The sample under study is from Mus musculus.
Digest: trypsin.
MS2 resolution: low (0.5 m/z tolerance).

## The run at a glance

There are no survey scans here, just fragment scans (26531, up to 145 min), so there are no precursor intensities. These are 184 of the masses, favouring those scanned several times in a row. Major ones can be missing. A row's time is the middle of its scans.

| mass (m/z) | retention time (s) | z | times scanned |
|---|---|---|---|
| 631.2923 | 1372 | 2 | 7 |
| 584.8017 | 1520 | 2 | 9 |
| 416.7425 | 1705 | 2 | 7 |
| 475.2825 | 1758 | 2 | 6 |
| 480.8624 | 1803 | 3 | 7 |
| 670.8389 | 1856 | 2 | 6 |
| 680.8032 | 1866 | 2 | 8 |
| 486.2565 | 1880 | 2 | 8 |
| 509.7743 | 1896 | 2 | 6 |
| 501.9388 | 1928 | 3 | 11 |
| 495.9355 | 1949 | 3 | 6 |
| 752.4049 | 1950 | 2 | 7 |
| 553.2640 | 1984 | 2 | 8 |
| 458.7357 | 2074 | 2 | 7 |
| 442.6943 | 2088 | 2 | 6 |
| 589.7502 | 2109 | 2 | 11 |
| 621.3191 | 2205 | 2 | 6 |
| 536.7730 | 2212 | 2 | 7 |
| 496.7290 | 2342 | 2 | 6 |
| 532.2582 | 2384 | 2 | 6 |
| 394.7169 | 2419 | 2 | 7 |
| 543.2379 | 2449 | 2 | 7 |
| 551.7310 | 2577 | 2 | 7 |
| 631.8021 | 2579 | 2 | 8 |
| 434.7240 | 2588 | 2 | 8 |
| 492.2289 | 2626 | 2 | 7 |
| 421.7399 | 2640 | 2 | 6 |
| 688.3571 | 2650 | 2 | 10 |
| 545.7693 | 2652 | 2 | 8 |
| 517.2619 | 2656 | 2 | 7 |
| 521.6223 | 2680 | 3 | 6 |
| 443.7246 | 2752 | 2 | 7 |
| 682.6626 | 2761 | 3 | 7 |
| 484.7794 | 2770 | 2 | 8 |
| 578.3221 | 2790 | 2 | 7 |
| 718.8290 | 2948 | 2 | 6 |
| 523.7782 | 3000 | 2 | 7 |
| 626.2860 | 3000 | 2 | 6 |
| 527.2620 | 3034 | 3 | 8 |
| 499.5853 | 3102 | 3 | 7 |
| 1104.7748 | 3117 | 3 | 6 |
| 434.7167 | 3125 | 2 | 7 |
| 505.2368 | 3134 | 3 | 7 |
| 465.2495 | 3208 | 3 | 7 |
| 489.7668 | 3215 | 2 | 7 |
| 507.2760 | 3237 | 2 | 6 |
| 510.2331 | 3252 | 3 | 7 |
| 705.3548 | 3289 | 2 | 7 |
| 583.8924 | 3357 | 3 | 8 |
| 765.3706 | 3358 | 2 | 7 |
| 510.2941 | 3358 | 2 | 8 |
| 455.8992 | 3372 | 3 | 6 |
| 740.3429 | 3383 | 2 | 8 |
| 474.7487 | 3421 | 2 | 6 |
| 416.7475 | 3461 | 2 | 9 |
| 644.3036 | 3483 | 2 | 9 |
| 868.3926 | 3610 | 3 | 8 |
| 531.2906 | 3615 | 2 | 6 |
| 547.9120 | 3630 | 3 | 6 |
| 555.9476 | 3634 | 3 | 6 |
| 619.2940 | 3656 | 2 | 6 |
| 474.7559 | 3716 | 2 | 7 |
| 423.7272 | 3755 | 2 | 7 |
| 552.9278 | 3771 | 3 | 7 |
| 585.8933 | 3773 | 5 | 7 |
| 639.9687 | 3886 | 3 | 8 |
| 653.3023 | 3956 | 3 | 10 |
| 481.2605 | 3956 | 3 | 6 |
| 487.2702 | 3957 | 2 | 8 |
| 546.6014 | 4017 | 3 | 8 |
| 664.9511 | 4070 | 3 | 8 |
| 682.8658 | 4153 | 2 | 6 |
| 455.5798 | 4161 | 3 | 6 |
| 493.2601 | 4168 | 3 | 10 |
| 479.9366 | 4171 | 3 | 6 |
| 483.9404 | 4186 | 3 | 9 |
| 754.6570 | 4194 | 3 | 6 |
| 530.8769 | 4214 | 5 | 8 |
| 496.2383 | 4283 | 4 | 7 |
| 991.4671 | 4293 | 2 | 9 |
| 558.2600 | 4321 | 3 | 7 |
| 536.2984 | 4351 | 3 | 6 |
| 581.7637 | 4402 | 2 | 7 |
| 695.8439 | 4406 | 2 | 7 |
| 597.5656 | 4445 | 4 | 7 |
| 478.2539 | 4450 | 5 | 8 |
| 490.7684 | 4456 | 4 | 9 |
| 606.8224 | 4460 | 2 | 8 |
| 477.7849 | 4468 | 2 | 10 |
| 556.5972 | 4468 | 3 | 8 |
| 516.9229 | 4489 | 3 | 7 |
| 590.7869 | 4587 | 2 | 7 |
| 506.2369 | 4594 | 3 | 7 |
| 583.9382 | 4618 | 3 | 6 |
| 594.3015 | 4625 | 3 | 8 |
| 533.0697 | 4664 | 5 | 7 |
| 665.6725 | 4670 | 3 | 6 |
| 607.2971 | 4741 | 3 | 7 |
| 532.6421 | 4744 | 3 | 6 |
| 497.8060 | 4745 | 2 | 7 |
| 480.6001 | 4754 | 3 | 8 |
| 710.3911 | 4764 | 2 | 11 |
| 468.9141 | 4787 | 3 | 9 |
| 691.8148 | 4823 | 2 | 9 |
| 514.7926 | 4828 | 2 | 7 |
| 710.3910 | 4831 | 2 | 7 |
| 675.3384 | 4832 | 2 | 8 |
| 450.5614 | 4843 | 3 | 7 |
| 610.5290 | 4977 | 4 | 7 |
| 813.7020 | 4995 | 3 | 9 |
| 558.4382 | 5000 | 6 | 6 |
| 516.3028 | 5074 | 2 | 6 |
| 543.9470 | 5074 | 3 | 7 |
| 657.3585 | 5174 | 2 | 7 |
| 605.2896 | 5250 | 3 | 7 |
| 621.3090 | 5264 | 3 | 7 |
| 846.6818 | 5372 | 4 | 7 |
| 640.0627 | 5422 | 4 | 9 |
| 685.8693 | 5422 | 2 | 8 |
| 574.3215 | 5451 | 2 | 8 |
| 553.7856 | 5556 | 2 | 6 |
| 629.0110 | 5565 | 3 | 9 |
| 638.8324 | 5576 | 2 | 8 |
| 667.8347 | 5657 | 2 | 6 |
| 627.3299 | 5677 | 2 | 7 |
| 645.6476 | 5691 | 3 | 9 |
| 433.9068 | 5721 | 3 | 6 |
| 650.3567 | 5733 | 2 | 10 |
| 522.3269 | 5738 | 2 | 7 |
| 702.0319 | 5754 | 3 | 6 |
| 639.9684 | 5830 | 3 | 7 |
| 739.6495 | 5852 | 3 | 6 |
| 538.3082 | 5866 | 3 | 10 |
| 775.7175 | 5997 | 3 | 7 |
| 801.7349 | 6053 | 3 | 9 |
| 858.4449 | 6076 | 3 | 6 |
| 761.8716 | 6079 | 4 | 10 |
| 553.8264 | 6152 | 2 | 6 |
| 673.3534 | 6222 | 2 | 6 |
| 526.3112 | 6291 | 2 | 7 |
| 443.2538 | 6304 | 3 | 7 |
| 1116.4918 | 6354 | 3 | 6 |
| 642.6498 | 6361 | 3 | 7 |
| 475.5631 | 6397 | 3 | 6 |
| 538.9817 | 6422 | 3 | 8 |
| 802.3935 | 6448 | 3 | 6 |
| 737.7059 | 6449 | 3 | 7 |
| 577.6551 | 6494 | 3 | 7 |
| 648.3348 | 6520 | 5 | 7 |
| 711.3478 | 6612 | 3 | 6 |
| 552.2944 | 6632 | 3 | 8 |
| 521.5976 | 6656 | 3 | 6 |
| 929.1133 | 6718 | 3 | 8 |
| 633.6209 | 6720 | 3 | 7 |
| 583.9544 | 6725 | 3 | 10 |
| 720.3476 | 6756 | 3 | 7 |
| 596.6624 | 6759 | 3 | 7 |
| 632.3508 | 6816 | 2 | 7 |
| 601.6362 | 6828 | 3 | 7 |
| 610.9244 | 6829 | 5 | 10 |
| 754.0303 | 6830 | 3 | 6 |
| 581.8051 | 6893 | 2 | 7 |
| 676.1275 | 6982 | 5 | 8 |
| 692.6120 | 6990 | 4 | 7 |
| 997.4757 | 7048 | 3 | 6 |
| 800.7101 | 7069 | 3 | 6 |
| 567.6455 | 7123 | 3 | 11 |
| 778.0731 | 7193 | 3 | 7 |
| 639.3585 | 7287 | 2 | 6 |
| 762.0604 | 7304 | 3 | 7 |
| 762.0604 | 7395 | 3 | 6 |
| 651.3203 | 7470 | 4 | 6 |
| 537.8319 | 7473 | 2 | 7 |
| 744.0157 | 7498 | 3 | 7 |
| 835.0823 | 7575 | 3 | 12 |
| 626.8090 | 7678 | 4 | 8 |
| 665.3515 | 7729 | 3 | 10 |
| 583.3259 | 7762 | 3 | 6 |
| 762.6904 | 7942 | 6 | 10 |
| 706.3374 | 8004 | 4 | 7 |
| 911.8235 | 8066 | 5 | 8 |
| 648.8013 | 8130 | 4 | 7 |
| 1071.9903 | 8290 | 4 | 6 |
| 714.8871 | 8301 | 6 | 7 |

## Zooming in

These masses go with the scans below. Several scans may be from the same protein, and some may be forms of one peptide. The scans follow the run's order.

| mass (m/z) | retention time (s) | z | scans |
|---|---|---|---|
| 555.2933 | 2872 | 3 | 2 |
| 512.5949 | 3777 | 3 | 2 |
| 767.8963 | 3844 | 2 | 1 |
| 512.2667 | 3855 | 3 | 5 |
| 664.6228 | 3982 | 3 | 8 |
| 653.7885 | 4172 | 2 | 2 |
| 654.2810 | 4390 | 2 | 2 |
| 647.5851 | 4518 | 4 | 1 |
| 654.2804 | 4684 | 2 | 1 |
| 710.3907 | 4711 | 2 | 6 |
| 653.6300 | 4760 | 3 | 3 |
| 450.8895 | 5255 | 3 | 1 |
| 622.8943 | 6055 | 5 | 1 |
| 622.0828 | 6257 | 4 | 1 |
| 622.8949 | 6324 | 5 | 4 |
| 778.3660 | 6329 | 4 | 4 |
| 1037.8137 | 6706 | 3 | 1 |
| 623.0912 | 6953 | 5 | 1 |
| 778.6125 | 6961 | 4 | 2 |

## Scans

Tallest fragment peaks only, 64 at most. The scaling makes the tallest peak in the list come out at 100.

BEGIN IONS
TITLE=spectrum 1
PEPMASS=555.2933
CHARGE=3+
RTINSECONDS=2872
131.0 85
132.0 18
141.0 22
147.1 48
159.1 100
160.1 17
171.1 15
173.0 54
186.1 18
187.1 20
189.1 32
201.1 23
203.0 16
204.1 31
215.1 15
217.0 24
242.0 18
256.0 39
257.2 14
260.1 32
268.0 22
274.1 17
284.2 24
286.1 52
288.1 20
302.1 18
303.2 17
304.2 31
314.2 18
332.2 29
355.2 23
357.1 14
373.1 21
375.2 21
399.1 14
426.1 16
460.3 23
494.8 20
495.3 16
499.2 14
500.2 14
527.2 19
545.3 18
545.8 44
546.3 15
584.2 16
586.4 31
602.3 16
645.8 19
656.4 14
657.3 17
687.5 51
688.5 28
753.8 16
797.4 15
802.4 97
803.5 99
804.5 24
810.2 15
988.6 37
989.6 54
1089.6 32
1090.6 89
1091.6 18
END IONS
Fragment ions: 147.1 y1 +K, 332.2 y3 +GK, 460.3 y4 +K, 687.5 y6 +NL, 802.4 y7 +N(deam), 988.6 y8 +W, 494.8 y8 2+, 1089.6 y9 +T, 545.3 y9 2+, 602.3 y10 2+ +I, 753.8 y13 2+ +DTS, 797.4 y14 2+ +S, 274.1 b3 +ASD, 375.2 b4 +T, 314.2 y3-H2O, 141.0 b2-H2O, 357.1 b4-H2O, 131.0 a2, 688.5 y6 isotope
Possible sequences:
1) ASDTSITWN(deam)NLKGKK | 0.75
2) ASDTSITWNN(deam)LKGKK | 0.20
The doubt is over which residue is modified.

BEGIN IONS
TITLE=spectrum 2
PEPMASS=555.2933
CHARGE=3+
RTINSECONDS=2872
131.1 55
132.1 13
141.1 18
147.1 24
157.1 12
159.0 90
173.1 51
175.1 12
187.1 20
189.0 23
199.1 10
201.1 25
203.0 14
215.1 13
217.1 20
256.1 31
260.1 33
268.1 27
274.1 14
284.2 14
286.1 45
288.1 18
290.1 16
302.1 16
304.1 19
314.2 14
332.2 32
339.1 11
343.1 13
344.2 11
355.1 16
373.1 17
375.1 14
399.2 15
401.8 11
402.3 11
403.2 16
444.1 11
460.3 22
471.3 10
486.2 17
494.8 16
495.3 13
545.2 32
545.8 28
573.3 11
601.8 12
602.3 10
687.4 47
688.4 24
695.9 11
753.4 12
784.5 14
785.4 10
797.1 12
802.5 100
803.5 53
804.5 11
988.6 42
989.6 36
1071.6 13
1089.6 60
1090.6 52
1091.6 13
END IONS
Fragment ions: 147.1 y1 +K, 332.2 y3 +GK, 460.3 y4 +K, 573.3 y5 +L, 687.4 y6 +N, 802.5 y7 +N(deam), 988.6 y8 +W, 494.8 y8 2+, 1089.6 y9 +T, 545.2 y9 2+, 601.8 y10 2+ +I, 753.4 y13 2+ +DTS, 797.1 y14 2+ +S, 274.1 b3 +ASD, 375.1 b4 +T, 339.1 b7 2+ +SIT, 314.2 y3-H2O, 1071.6 y9-H2O, 141.1 b2-H2O, 256.1 b3-H2O, 131.1 a2, 401.8 y7 2+ or y10 3+, 688.4 y6 isotope, 803.5 y7 isotope, 1090.6 y9 isotope
Possible sequences:
1) ASDTSITWN(deam)NLKGKK | 0.90
2) ASDTSITWNN(deam)LKGKK | 0.05
The doubt is over which residue is modified.

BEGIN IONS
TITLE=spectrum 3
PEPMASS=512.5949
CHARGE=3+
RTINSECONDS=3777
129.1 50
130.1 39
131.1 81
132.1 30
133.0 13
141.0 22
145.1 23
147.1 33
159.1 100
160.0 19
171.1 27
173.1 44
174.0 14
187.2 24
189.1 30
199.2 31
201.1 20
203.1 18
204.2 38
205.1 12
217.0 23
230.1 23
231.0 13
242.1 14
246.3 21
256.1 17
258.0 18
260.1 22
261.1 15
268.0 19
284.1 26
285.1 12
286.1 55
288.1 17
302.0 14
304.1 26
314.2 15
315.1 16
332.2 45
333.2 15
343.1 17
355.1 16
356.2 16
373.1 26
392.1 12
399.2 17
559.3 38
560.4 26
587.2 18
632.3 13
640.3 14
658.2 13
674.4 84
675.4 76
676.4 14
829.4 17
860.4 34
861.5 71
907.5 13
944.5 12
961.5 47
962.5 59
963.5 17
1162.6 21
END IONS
Compared with scan 2, the neutral mass is about 128.10 Da lighter. Recurring here: scan 2's y1. Moved by the same mass: scan 2's y3 to 204.2 (y2 here), y4 to 332.2 (y3 here), y6 to 559.3 (y5 here), y7 to 674.4 (y6 here), y8 to 860.4 (y7 here).
Fragment ions: 147.1 y1 +K, 204.2 y2 +G, 332.2 y3 +K, 559.3 y5 +NL, 674.4 y6 +N(deam), 860.4 y7 +W, 961.5 y8 +T, 129.1 y1-H2O, 314.2 y3-H2O, 944.5 y8-NH3, 141.0 b2-H2O, 256.1 b3-H2O, 131.1 a2
Possible sequences:
1) ASDTSITWN(deam)NLKGK | 0.70
2) ASDTSITWNN(deam)LKGK | 0.25
The doubt is over which residue is modified.

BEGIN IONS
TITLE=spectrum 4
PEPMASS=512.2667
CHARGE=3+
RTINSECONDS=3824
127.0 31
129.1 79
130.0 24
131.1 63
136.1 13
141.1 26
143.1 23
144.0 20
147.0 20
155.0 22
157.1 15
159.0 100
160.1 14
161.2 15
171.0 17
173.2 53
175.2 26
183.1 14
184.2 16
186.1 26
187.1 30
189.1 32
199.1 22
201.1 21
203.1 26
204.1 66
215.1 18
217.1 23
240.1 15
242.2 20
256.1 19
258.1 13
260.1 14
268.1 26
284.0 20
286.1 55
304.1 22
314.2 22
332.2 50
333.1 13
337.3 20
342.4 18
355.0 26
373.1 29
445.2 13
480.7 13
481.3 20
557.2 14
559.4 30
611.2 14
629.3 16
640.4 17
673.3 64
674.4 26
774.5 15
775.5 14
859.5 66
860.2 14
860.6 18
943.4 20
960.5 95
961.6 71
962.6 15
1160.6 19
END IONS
Compared with scan 2, the neutral mass is about 129.08 Da lighter. The peaks in common include scan 2's y1. Shifted by that mass, divided by the ion's charge: that scan's y7 to 673.3 (y6 here), y8 to 859.5 (y7 here), y9 to 960.5 (y8 here), y9 2+ to 480.7 (y8 2+ here).
Fragment ions: 147.0 y1 +K, 204.1 y2 +G, 332.2 y3 +K, 445.2 y4 +L, 559.4 y5 +N, 673.3 y6 +N, 337.3 y6 2+, 859.5 y7 +W, 960.5 y8 +T, 480.7 y8 2+, 1160.6 y10 +SI, 129.1 y1-H2O, 186.1 y2-H2O, 187.1 y2-NH3, 314.2 y3-H2O, 141.1 b2-H2O, 256.1 b3-H2O, 557.2 b6-H2O, 131.1 a2, 674.4 y6 isotope, 961.6 y8 isotope
Possible sequences:
1) ASDTSITWNNLKGK | 0.99

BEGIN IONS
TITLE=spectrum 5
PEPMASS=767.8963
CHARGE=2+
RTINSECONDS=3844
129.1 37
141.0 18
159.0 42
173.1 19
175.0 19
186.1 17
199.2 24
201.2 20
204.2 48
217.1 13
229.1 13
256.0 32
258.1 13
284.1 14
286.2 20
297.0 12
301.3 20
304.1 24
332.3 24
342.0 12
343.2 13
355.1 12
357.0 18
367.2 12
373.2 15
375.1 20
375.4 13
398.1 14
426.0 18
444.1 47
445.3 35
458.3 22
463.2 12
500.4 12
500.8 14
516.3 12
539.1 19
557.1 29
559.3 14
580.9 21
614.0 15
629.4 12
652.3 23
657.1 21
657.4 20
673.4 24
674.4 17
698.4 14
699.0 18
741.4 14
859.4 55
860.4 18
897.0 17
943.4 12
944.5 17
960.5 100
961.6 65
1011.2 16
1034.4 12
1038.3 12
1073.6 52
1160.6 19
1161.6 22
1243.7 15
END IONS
Same neutral mass as scan 4, in a different charge state and at about the same time. Shared peaks include scan 4's y2, y3, y5, y6, y7, y8 and y10.
Fragment ions: 204.2 y2 +GK, 332.3 y3 +K, 559.3 y5 +NL, 673.4 y6 +N, 859.4 y7 +W, 960.5 y8 +T, 1073.6 y9 +I, 1160.6 y10 +S, 580.9 y10 2+, 375.1 b4, 129.1 y1-H2O, 186.1 y2-H2O, 943.4 y8-NH3, 1243.7 y11-H2O, 141.0 b2-H2O, 256.0 b3-H2O, 444.1 b5-H2O, 860.4 y7 isotope, 961.6 y8 isotope
Possible sequences:
1) ASDTSITWNNLKGK | 0.99

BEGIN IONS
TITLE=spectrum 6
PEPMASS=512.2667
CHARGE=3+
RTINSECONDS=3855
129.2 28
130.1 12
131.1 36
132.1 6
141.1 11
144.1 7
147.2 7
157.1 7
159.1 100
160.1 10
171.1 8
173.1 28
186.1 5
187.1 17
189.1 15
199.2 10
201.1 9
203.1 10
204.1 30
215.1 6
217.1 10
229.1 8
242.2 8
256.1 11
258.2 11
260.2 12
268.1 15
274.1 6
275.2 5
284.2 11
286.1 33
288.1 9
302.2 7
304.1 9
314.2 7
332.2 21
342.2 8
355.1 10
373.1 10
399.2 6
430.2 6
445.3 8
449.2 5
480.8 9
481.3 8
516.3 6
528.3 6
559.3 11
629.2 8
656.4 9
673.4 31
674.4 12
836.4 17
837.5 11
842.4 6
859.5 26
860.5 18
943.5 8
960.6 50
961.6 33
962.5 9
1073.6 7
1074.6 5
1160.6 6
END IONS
The same precursor as scan 4. The peaks in common include that scan's y3, y4, y5, y6, y7, y8, y8 2+ and y10.
Fragment ions: 147.2 y1 +K, 204.1 y2 +G, 332.2 y3 +K, 445.3 y4 +L, 559.3 y5 +N, 673.4 y6 +N, 859.5 y7 +W, 430.2 y7 2+, 960.6 y8 +T, 480.8 y8 2+, 1073.6 y9 +I, 1160.6 y10 +S, 274.1 b3 +ASD, 129.2 y1-H2O, 186.1 y2-H2O, 187.1 y2-NH3, 314.2 y3-H2O, 656.4 y6-NH3, 842.4 y7-NH3, 943.5 y8-NH3, 528.3 y9-H2O 2+, 141.1 b2-H2O, 256.1 b3-H2O, 131.1 a2, 674.4 y6 isotope, 860.5 y7 isotope, 961.6 y8 isotope, 1074.6 y9 isotope
Possible sequences:
1) ASDTSITWNNLKGK | 0.99

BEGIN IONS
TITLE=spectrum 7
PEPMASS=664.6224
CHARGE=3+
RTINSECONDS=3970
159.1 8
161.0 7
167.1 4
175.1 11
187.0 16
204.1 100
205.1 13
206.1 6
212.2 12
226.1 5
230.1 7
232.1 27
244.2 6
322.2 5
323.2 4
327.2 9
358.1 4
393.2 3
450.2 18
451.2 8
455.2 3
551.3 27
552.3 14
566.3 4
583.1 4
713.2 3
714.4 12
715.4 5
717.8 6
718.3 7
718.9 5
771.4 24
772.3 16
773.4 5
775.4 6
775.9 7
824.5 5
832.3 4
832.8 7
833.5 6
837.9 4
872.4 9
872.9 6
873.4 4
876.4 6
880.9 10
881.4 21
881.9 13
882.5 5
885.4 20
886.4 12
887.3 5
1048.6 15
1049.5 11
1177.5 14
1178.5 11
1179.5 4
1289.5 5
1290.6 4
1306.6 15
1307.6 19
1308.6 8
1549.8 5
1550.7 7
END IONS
Fragment ions: 175.1 y1 +R, 322.2 y2 +F, 393.2 y3 +A, 450.2 y4 +G, 551.3 y5 +T, 714.4 y6 +Y, 771.4 y7 +G, 1307.6 y11, 718.3 y12 2+ +K, 1549.8 y13 +N, 775.4 y13 2+, 832.3 y14 2+ +N, 881.4 y15 2+ +P, 232.1 b2 +C(cam)A, 1289.5 y11-H2O, 204.1 a2, 872.4 y15-NH3 2+ or y15-H2O 2+, 715.4 y6 isotope, 1308.6 y11 isotope
Possible sequences:
1) C(cam)APNNKEEYN(deam)GYTGAFR | 0.85
2) C(cam)APNN(deam)KEEYNGYTGAFR | 0.05
The doubt is over which residue is modified.

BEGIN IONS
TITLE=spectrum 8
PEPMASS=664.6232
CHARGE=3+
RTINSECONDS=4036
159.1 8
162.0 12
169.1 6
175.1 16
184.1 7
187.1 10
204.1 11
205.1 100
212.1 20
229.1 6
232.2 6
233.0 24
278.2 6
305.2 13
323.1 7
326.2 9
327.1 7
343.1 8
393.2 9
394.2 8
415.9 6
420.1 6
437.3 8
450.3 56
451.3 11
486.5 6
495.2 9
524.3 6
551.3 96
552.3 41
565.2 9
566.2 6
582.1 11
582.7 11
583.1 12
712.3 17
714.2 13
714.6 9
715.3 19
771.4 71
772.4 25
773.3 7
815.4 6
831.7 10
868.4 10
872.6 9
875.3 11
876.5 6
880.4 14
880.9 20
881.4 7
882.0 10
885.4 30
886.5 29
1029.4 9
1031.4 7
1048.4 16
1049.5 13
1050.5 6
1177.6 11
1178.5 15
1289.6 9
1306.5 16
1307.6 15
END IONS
Fragment ions: 175.1 y1 +R, 393.2 y3 +AF, 450.3 y4 +G, 551.3 y5 +T, 714.2 y6 +Y, 771.4 y7 +G, 1178.5 y10 +EYN(deam), 880.9 y15 2+, 232.2 b2 +C(cam)A, 305.2 y2-NH3, 868.4 y8-H2O, 1031.4 y9-H2O, 1289.6 y11-H2O, 712.3 b12-H2O 2+, 204.1 a2, 451.3 y4 isotope, 552.3 y5 isotope, 772.4 y7 isotope
Possible sequences:
1) C(cam)APNNKEEYN(deam)GYTGAFR | 0.40
2) C(cam)APN(deam)NKEEYNGYTGAFR | 0.30
3) C(cam)APNN(deam)KEEYNGYTGAFR | 0.20
The doubt is over which residue is modified.

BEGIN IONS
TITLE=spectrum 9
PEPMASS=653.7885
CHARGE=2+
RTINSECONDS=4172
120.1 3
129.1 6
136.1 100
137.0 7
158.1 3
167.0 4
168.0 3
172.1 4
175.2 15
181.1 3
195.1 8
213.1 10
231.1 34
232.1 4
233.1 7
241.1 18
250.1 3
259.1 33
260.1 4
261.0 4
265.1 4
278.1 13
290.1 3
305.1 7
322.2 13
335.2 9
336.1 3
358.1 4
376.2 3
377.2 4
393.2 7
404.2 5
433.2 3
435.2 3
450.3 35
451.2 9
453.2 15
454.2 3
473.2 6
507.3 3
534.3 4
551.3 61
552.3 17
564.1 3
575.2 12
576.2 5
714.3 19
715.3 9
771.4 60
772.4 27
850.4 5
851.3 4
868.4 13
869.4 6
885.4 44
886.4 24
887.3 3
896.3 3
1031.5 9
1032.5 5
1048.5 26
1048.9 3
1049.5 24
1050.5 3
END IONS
Relative to scan 7, this peptide measures about 685.28 Da lighter. Shared peaks include scan 7's y1, y2, y3, y4, y5, y6 and y7.
Fragment ions: 175.2 y1 +R, 322.2 y2 +F, 393.2 y3 +A, 450.3 y4 +G, 551.3 y5 +T, 714.3 y6 +Y, 771.4 y7 +G, 885.4 y8 +N, 1048.5 y9 +Y, 259.1 b2 +EE, 158.1 y1-NH3, 305.1 y2-NH3, 376.2 y3-NH3, 433.2 y4-NH3, 534.3 y5-NH3, 868.4 y8-NH3, 1031.5 y9-NH3, 241.1 b2-H2O, 404.2 b3-H2O, 575.2 b5-H2O, 896.3 b8-H2O, 231.1 a2, 120.1 imm. F, 136.1 imm. Y, 451.2 y4 isotope, 552.3 y5 isotope, 715.3 y6 isotope, 772.4 y7 isotope, 869.4 y8-NH3 isotope, 886.4 y8 isotope, 1032.5 y9-NH3 isotope
Possible sequences:
1) EEYNGYTGAFR | 0.99

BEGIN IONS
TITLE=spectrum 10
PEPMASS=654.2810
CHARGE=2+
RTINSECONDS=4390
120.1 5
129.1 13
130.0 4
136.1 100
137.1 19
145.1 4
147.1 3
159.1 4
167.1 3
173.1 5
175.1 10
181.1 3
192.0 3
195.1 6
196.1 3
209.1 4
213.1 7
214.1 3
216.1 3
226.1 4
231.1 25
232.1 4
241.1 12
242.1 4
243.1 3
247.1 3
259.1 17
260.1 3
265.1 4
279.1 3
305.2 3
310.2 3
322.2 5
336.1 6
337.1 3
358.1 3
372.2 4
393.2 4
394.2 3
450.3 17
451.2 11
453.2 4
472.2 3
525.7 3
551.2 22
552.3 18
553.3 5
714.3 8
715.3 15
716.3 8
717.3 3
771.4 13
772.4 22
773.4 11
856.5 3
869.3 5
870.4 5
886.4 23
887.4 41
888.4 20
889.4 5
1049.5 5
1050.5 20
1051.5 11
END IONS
Compared with scan 9, this peptide measures about 0.98 Da heavier. Recurring here: scan 9's b2, y1, y2, y3, y4, y5, y6 and y7.
Fragment ions: 175.1 y1 +R, 322.2 y2 +F, 393.2 y3 +A, 450.3 y4 +G, 551.2 y5 +T, 714.3 y6 +Y, 771.4 y7 +G, 886.4 y8 +N(deam), 1049.5 y9 +Y, 259.1 b2 +EE, 305.2 y2-NH3, 869.3 y8-NH3, 241.1 b2-H2O, 231.1 a2, 887.4 a8, 120.1 imm. F, 136.1 imm. Y
Possible sequences:
1) EEYN(deam)GYTGAFR | 0.90

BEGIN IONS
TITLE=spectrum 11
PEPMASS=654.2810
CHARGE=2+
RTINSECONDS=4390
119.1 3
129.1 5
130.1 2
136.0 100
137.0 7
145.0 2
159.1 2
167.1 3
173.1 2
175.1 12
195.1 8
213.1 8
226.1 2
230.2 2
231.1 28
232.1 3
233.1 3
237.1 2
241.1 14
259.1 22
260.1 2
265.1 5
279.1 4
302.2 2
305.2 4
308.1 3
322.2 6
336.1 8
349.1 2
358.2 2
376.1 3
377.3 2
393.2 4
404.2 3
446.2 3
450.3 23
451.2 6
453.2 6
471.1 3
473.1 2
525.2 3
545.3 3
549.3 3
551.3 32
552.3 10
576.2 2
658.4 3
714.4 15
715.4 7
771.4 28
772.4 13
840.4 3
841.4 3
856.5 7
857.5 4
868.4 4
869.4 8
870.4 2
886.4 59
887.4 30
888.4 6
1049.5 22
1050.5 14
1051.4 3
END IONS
Same precursor as scan 10 and at about the same time. The peaks in common include scan 10's y2, y3, y4, y5, y6, y7, y8 and y9.
Fragment ions: 175.1 y1 +R, 322.2 y2 +F, 393.2 y3 +A, 450.3 y4 +G, 551.3 y5 +T, 714.4 y6 +Y, 771.4 y7 +G, 886.4 y8 +N(deam), 1049.5 y9 +Y, 525.2 y9 2+, 259.1 b2 +EE, 305.2 y2-NH3, 868.4 y8-H2O, 869.4 y8-NH3, 241.1 b2-H2O, 404.2 b3-H2O, 576.2 b5-H2O, 840.4 b7-H2O, 231.1 a2, 136.0 imm. Y, 451.2 y4 isotope, 552.3 y5 isotope, 715.4 y6 isotope, 772.4 y7 isotope, 870.4 y8-NH3 isotope, 887.4 y8 isotope, 1050.5 y9 isotope
Possible sequences:
1) EEYN(deam)GYTGAFR | 0.90

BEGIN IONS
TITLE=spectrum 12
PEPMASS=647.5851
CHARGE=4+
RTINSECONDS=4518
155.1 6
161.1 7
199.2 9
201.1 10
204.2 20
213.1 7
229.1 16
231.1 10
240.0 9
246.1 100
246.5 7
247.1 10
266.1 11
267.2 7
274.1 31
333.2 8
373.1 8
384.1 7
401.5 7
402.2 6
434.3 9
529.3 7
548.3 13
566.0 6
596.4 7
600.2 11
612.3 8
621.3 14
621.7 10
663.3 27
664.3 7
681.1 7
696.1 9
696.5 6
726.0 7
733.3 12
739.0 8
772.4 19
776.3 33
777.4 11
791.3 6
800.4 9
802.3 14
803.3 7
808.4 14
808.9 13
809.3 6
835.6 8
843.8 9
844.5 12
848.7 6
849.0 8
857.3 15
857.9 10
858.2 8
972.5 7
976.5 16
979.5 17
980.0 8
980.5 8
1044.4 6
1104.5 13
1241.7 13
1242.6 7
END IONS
Fragment ions: 204.2 y2 +GK, 333.2 y3 +E, 434.3 y4 +T, 548.3 y5 +N, 663.3 y6 +D, 776.3 y7 +L, 976.5 y9 +TV, 1104.5 y10 +Q, 1241.7 y11 +H, 621.3 y11 2+, 808.4 y14 2+ +FVK, 843.8 y15 2+ +A, 979.5 y18 2+ +GDV, 696.1 y19 3+ +K, 772.4 y21 3+ +VE, 274.1 b2 +C(cam)L, 373.1 b3 +V, 802.3 b7, 972.5 b9 +VA, 726.0 y13-H2O 2+, 246.1 a2, 733.3 b13-H2O 2+ or y20-H2O 3+, 857.3 b15 2+ or y8-H2O, 664.3 y6 isotope, 777.4 y7 isotope, 803.3 b7 isotope, 1242.6 y11 isotope
Possible sequences:
1) C(cam)LVEKGDVAFVKHQTVLDNTEGK | 0.99

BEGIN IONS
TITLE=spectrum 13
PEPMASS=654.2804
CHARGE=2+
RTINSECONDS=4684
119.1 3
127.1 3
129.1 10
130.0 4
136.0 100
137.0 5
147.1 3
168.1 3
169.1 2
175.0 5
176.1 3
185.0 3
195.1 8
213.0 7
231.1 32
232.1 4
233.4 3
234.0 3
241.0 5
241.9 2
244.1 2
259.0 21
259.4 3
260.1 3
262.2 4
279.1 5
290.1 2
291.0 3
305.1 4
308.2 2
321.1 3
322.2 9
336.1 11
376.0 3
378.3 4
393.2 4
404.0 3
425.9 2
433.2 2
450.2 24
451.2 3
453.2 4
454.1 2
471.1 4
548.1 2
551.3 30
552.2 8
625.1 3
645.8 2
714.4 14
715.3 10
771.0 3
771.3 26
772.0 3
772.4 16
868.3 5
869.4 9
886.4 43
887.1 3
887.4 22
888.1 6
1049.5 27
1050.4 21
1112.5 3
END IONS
The same precursor as scan 10, but 5 min later. The peaks in common include that scan's y2, y3, y4, y5, y6, y7, y8 and y9.
Fragment ions: 175.0 y1 +R, 322.2 y2 +F, 393.2 y3 +A, 450.2 y4 +G, 551.3 y5 +T, 714.4 y6 +Y, 771.3 y7 +G, 886.4 y8 +N(deam), 1049.5 y9 +Y, 259.0 b2 +EE, 305.1 y2-NH3, 433.2 y4-NH3, 868.3 y8-H2O, 869.4 y8-NH3, 241.0 b2-H2O, 404.0 b3-H2O, 231.1 a2, 136.0 imm. Y, 451.2 y4 isotope, 552.2 y5 isotope, 1050.4 y9 isotope
Possible sequences:
1) EEYN(deam)GYTGAFR | 0.95

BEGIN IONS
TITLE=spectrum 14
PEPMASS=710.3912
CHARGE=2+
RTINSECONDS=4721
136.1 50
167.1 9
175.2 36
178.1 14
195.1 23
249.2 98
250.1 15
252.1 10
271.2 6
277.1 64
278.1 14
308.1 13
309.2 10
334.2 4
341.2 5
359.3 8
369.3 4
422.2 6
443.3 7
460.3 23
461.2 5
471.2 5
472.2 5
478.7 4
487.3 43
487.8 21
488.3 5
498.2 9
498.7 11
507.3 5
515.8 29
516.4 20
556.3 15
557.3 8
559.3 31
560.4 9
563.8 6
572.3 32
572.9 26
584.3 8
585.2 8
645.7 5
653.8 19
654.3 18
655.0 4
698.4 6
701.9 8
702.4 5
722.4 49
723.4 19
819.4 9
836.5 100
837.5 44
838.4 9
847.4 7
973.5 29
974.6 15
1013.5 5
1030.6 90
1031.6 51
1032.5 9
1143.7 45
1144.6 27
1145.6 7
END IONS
Fragment ions: 175.2 y1 +R, 359.3 y3 +AI, 460.3 y4 +T, 559.3 y5 +V, 722.4 y6 +Y, 836.5 y7 +N, 973.5 y8 +H, 487.3 y8 2+, 1030.6 y9 +G, 515.8 y9 2+, 1143.7 y10 +L, 572.3 y10 2+, 653.8 y11 2+ +Y, 277.1 b2 +LY, 584.3 b5 +LGH, 698.4 b6 +N, 271.2 y2-NH3, 341.2 y3-H2O, 443.3 y4-NH3, 819.4 y7-NH3, 1013.5 y9-NH3, 249.2 a2, 556.3 a5, 136.1 imm. Y, 461.2 y4 isotope, 560.4 y5 isotope, 723.4 y6 isotope, 837.5 y7 isotope, 974.6 y8 isotope, 1031.6 y9 isotope, 1144.6 y10 isotope
Possible sequences:
1) LYLGHNYVTAIR | 0.99

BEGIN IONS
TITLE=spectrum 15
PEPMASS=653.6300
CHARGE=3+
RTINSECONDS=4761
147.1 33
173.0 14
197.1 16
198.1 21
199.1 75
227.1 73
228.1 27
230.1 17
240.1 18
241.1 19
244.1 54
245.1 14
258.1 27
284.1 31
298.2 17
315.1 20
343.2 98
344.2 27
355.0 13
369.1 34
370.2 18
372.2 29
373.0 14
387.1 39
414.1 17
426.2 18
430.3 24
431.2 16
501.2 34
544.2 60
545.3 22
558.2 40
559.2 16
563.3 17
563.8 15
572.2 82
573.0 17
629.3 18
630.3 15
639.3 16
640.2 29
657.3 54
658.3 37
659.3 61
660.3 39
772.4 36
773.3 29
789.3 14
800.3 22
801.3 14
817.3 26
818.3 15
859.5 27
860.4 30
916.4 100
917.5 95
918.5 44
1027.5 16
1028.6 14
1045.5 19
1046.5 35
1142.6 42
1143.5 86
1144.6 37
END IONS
Fragment ions: 147.1 y1 +K, 343.2 y3 +PV, 544.2 y5 +NS, 659.3 y6 +D, 772.4 y7 +I, 859.5 y8 +S, 916.4 y9 +G, 1045.5 y10 +E, 1142.6 y11 +P, 572.2 y11 2+, 244.1 b2 +N(deam)Q, 372.2 b3 +Q, 501.2 b4 +E, 558.2 b5 +G, 657.3 b6 +V, 817.3 b7 +C(cam), 1027.5 y10-H2O, 355.0 b3-NH3, 639.3 b6-H2O, 640.2 b6-NH3, 789.3 a7, 430.3 y4 or y8 2+, 545.3 y5 isotope, 559.2 b5 isotope, 818.3 b7 isotope
Possible sequences:
1) N(deam)QQEGVC(cam)PEGSIDNSPVK | 0.75
2) NQ(deam)QEGVC(cam)PEGSIDNSPVK | 0.20
The doubt is over which residue is modified.

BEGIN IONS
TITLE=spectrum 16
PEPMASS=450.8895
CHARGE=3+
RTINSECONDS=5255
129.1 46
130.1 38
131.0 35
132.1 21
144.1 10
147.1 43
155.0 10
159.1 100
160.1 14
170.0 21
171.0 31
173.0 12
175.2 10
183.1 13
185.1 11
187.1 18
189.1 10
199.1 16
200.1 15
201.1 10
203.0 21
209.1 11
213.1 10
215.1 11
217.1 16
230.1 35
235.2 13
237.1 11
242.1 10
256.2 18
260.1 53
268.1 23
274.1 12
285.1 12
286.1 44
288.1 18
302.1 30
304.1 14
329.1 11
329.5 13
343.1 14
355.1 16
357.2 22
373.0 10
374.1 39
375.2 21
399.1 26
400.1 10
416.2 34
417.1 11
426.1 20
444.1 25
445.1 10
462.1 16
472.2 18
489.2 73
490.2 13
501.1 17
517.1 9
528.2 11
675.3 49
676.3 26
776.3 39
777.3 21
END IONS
Relative to scan 2, this peptide measures about 313.21 Da lighter. Recurring here: scan 2's b3 and y1. Moved by the same mass: scan 2's y5 to 260.1 (y2 here), y6 to 374.1 (y3 here), y7 to 489.2 (y4 here), y8 to 675.3 (y5 here), y9 to 776.3 (y6 here).
Fragment ions: 147.1 y1 +K, 260.1 y2 +L, 374.1 y3 +N, 489.2 y4 +N(deam), 675.3 y5 +W, 776.3 y6 +T, 274.1 b3 +ASD, 462.1 b5 +TS, 288.1 b6 2+ +I, 129.1 y1-H2O, 242.1 y2-H2O, 357.2 y3-NH3, 444.1 b5-H2O, 445.1 b5-H2O isotope, 490.2 y4 isotope, 777.3 y6 isotope
Possible sequences:
1) ASDTSITWN(deam)NLK | 0.80
2) ASDTSITWNN(deam)LK | 0.20
The doubt is over which residue is modified.

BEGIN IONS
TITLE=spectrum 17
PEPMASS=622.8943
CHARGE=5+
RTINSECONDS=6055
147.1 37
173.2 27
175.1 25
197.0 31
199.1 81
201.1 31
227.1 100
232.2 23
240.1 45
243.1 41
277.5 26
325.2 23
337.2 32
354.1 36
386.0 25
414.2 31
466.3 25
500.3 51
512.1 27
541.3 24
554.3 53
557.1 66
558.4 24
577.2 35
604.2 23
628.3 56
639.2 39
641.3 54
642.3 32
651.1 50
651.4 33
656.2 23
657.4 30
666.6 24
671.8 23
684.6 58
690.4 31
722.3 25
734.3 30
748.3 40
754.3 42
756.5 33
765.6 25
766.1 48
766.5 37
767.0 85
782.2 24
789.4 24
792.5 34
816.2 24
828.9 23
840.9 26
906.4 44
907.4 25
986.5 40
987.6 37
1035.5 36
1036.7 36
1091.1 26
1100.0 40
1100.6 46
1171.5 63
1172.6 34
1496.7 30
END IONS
Fragment ions: 175.1 y1 +R, 554.3 y4 +HLE, 277.5 y4 2+, 641.3 y5 +S, 754.3 y6 +L, 1171.5 y9 +WC(cam)A, 748.3 y12 2+ +PVK, 1035.5 y18 2+, 690.4 y18 3+, 1100.0 y19 2+ +E, 765.6 y20 3+ +P, 243.1 b2 +NQ, 500.3 b4 +QE, 557.1 b5 +G, 656.2 b6 +V, 816.2 b7 +C(cam), 639.2 b6-NH3, 906.4 y15 2+ or b17 2+, 1172.6 y9 isotope
Possible sequences:
1) NQQEGVC(cam)PEGSIDNSPVKWC(cam)ALSHLER | 0.99

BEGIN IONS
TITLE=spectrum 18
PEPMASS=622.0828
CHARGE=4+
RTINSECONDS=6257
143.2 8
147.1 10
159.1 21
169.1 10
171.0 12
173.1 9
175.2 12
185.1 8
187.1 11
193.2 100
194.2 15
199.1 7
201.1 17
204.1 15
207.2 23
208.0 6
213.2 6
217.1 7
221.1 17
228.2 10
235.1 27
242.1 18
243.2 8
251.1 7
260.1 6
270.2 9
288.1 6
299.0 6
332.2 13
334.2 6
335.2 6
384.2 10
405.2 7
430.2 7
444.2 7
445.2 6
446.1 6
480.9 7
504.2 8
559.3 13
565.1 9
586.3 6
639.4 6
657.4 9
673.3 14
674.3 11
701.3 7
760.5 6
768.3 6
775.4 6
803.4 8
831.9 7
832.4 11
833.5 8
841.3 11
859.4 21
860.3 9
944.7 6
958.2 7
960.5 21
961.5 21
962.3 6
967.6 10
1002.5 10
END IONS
Compared with scan 4, this peptide measures about 950.52 Da heavier. Recurring here: that scan's y1, y2, y3, y5, y6, y7, y8 and y8 2+.
Fragment ions: 147.1 y1 +K, 204.1 y2 +G, 332.2 y3 +K, 559.3 y5 +NL, 673.3 y6 +N, 859.4 y7 +W, 430.2 y7 2+, 960.5 y8 +T, 480.9 y8 2+, 832.4 y15 2+, 221.1 b2 +GY, 384.2 b3 +Y, 187.1 y2-NH3, 193.2 a2, 159.1 imm. W, 860.3 y7 isotope
Possible sequences:
1) GYYAVAVVKASDTSITWNNLKGK | 0.99

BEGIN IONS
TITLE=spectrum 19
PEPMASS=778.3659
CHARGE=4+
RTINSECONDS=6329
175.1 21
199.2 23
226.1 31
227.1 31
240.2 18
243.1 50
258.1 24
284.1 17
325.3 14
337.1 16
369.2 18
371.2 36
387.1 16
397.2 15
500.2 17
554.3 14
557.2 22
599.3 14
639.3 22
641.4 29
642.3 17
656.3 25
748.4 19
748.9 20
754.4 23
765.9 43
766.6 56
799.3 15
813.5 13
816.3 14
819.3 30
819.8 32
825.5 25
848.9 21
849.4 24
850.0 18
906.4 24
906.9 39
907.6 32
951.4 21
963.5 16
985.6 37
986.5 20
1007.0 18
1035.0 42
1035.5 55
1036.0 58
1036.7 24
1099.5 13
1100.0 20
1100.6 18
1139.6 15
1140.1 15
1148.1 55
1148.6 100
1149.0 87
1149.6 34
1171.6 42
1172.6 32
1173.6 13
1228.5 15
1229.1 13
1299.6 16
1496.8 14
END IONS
The same neutral mass as scan 17, in a different charge state, but 5 min later. Shared peaks include that scan's y4, y5, y6, y9, y12 2+, y18 2+, y19 2+ and y20 3+.
Fragment ions: 175.1 y1 +R, 554.3 y4 +HLE, 641.4 y5 +S, 754.4 y6 +L, 825.5 y7 +A, 985.6 y8 +C(cam), 1171.6 y9 +W, 748.4 y12 2+ +PVK, 849.4 y14 2+ +NS, 1007.0 y17 2+ +SID, 1035.0 y18 2+ +G, 1100.0 y19 2+ +E, 1148.1 y20 2+ +P, 765.9 y20 3+, 1228.5 y21 2+ +C(cam), 819.3 y21 3+, 243.1 b2 +NQ, 371.2 b3 +Q, 500.2 b4 +E, 557.2 b5 +G, 656.3 b6 +V, 816.3 b7 +C(cam), 1099.5 b10 +PEG, 226.1 b2-NH3, 639.3 b6-NH3, 799.3 b7-NH3 or b15-H2O 2+, 906.4 b17 2+ or y15 2+, 1299.6 b12 or y10, 986.5 y8 isotope, 1172.6 y9 isotope
Possible sequences:
1) NQQEGVC(cam)PEGSIDNSPVKWC(cam)ALSHLER | 0.99

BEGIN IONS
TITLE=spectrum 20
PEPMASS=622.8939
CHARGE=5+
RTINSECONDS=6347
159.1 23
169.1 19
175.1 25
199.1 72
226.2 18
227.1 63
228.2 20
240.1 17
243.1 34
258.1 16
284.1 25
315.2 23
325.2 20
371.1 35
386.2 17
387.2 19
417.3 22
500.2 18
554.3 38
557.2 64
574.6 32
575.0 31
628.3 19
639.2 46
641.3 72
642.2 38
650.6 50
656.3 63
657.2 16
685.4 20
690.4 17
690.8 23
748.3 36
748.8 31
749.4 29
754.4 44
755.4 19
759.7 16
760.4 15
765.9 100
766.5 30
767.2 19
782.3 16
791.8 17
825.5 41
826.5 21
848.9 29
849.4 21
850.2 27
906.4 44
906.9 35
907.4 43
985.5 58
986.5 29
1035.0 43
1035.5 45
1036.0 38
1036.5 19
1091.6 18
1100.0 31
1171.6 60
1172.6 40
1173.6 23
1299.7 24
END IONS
The same neutral mass as scan 19, at another charge and at about the same time. The peaks in common include scan 19's y6, y7, y8, y9, y14 2+, y18 2+, y19 2+ and y20 3+.
Fragment ions: 175.1 y1 +R, 417.3 y3 +LE, 554.3 y4 +H, 641.3 y5 +S, 754.4 y6 +L, 825.5 y7 +A, 985.5 y8 +C(cam), 1171.6 y9 +W, 1299.7 y10 +K, 791.8 y13 2+ +SPV, 848.9 y14 2+ +N, 1035.5 y18 2+, 690.4 y18 3+, 1100.0 y19 2+ +E, 765.9 y20 3+ +P, 243.1 b2 +NQ, 371.1 b3 +Q, 500.2 b4 +E, 557.2 b5 +G, 656.3 b6 +V, 628.3 a6, 650.6 y10 2+ or b12 2+, 906.4 b17 2+ or y15 2+, 159.1 imm. W, 642.2 y5 isotope, 657.2 b6 isotope, 755.4 y6 isotope, 826.5 y7 isotope, 986.5 y8 isotope, 1172.6 y9 isotope
Possible sequences:
1) NQQEGVC(cam)PEGSIDNSPVKWC(cam)ALSHLER | 0.99

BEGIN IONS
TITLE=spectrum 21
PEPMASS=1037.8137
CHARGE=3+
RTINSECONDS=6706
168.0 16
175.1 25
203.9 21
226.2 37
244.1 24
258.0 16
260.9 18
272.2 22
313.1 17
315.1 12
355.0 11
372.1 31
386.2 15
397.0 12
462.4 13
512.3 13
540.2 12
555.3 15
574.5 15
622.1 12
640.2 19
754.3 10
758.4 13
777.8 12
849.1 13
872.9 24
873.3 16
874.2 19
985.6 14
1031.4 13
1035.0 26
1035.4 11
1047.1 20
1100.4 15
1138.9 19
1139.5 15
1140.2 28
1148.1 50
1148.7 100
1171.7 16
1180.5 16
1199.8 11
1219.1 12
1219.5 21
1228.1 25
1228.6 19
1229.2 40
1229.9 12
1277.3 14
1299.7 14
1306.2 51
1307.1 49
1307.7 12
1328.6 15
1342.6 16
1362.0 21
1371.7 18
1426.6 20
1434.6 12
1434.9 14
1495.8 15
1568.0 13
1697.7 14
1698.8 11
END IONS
Relative to scan 17, the neutral mass is about 0.98 Da heavier. Shared peaks include that scan's y1, y6 and y9.
Fragment ions: 175.1 y1 +R, 754.3 y6, 985.6 y8 +C(cam)A, 1171.7 y9 +W, 1299.7 y10 +K, 1495.8 y12 +PV, 849.1 y14 2+ +NS, 1035.0 y18 2+, 1148.1 y20 2+ +PE, 1228.1 y21 2+ +C(cam), 1306.2 y23 2+ +GV, 1434.9 y25 2+ +QE, 244.1 b2 +N(deam)Q, 372.1 b3 +Q, 1100.4 b10, 226.2 b2-H2O, 355.0 b3-NH3, 540.2 b5-H2O, 640.2 b6-NH3
Possible sequences:
1) N(deam)QQEGVC(cam)PEGSIDNSPVKWC(cam)ALSHLER | 0.60
2) NQ(deam)QEGVC(cam)PEGSIDNSPVKWC(cam)ALSHLER | 0.35
3) NQQ(deam)EGVC(cam)PEGSIDNSPVKWC(cam)ALSHLER | 0.05
The doubt is over which residue is modified.

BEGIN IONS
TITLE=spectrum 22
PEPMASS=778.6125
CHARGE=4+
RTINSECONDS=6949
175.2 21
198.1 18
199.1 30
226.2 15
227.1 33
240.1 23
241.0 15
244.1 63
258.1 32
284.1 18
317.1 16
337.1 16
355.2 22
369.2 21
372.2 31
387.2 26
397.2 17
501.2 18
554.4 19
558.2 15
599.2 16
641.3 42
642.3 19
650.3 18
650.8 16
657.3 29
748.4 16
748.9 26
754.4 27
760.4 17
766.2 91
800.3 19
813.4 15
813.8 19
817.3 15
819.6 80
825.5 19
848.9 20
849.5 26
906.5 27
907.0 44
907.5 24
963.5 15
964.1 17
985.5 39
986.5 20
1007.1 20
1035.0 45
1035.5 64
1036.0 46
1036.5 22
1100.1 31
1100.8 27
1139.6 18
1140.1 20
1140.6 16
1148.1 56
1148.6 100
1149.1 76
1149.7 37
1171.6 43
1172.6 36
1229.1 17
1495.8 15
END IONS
Against scan 17, the neutral mass is about 0.99 Da heavier. Recurring here: that scan's y1, y4, y5, y6, y9, y12 2+ and y18 2+.
Fragment ions: 175.2 y1 +R, 554.4 y4 +HLE, 641.3 y5 +S, 754.4 y6 +L, 825.5 y7 +A, 985.5 y8 +C(cam), 1171.6 y9 +W, 1495.8 y12 +PVK, 748.4 y12 2+, 906.5 y15 2+ +DNS, 1035.5 y18 2+ +GSI, 1148.1 y20 2+ +PE, 766.2 y20 3+, 244.1 b2 +N(deam)Q, 372.2 b3 +Q, 501.2 b4 +E, 558.2 b5 +G, 657.3 b6 +V, 817.3 b7 +C(cam), 226.2 b2-H2O, 227.1 b2-NH3, 355.2 b3-NH3, 650.8 b12 2+ or y10 2+, 642.3 y5 isotope, 986.5 y8 isotope, 1172.6 y9 isotope
Possible sequences:
1) N(deam)QQEGVC(cam)PEGSIDNSPVKWC(cam)ALSHLER | 0.65
2) NQ(deam)QEGVC(cam)PEGSIDNSPVKWC(cam)ALSHLER | 0.30
The doubt is over which residue is modified.

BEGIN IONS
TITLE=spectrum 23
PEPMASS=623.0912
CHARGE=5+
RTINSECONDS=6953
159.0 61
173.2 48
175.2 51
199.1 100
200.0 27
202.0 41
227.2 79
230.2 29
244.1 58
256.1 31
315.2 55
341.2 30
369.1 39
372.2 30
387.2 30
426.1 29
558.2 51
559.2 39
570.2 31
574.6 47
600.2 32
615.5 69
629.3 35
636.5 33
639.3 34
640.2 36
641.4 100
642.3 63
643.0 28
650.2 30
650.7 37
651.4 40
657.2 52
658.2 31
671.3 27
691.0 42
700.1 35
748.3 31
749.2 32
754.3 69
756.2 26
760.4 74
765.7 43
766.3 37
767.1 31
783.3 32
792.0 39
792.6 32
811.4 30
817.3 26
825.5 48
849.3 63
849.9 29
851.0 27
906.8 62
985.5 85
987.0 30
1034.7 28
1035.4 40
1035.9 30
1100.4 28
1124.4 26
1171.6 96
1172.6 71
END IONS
Compared with scan 17, the neutral mass is about 0.98 Da heavier. The peaks in common include scan 17's y1, y5, y6, y9 and y18 2+.
Fragment ions: 175.2 y1 +R, 641.4 y5, 754.3 y6 +L, 825.5 y7 +A, 985.5 y8 +C(cam), 1171.6 y9 +W, 792.0 y13 2+, 849.3 y14 2+ +N, 1035.4 y18 2+, 244.1 b2 +N(deam)Q, 372.2 b3 +Q, 558.2 b5 +EG, 817.3 b7 +VC(cam), 1100.4 b10 +PEG, 639.3 b6-H2O, 756.2 b14-H2O 2+, 765.7 b14 2+ or y20 3+, 906.8 b17 2+ or y15 2+, 159.0 imm. W, 1172.6 y9 isotope
Possible sequences:
1) N(deam)QQEGVC(cam)PEGSIDNSPVKWC(cam)ALSHLER | 0.85
2) NQ(deam)QEGVC(cam)PEGSIDNSPVKWC(cam)ALSHLER | 0.15
The doubt is over which residue is modified.

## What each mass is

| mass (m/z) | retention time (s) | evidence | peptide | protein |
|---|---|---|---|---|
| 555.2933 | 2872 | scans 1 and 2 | ASDTSITWN(deam)NLKGKK (site uncertain) | Tf |
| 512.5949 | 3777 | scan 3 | ASDTSITWN(deam)NLKGK (site uncertain) | Tf |
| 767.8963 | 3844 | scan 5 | ASDTSITWNNLKGK | Tf |
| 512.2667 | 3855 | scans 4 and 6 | ASDTSITWNNLKGK | Tf |
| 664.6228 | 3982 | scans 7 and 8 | C(cam)APNNKEEYN(deam)GYTGAFR (site uncertain) | Tf |
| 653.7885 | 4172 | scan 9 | EEYNGYTGAFR | Tf |
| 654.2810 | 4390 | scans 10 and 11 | EEYN(deam)GYTGAFR | Tf |
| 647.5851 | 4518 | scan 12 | C(cam)LVEKGDVAFVKHQTVLDNTEGK | Tf |
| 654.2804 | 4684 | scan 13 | EEYN(deam)GYTGAFR | Tf |
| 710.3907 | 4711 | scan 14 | LYLGHNYVTAIR | Tf |
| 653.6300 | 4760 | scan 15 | N(deam)QQEGVC(cam)PEGSIDNSPVK (site uncertain) | Tf |
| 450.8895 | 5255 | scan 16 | ASDTSITWN(deam)NLK (site uncertain) | Tf |
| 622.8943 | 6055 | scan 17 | NQQEGVC(cam)PEGSIDNSPVKWC(cam)ALSHLER | Tf |
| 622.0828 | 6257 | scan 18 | GYYAVAVVKASDTSITWNNLKGK | Tf |
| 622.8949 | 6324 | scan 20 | NQQEGVC(cam)PEGSIDNSPVKWC(cam)ALSHLER | Tf |
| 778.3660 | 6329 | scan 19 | NQQEGVC(cam)PEGSIDNSPVKWC(cam)ALSHLER | Tf |
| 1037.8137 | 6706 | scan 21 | N(deam)QQEGVC(cam)PEGSIDNSPVKWC(cam)ALSHLER (site uncertain) | Tf |
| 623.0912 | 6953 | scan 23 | N(deam)QQEGVC(cam)PEGSIDNSPVKWC(cam)ALSHLER (site uncertain) | Tf |
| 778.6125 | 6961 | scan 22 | N(deam)QQEGVC(cam)PEGSIDNSPVKWC(cam)ALSHLER (site uncertain) | Tf |

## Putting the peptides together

- Scans 1, 2, 3, 4, 5, 6, 7, 8, 9, 10, 11, 12, 13, 14, 15, 16, 17, 18, 19, 20, 21, 22 and 23: 10 peptides of Serotransferrin (Tf, Q921I1). These scans cover residues 332-370, 447-470 and 526-565 of its 697 residues.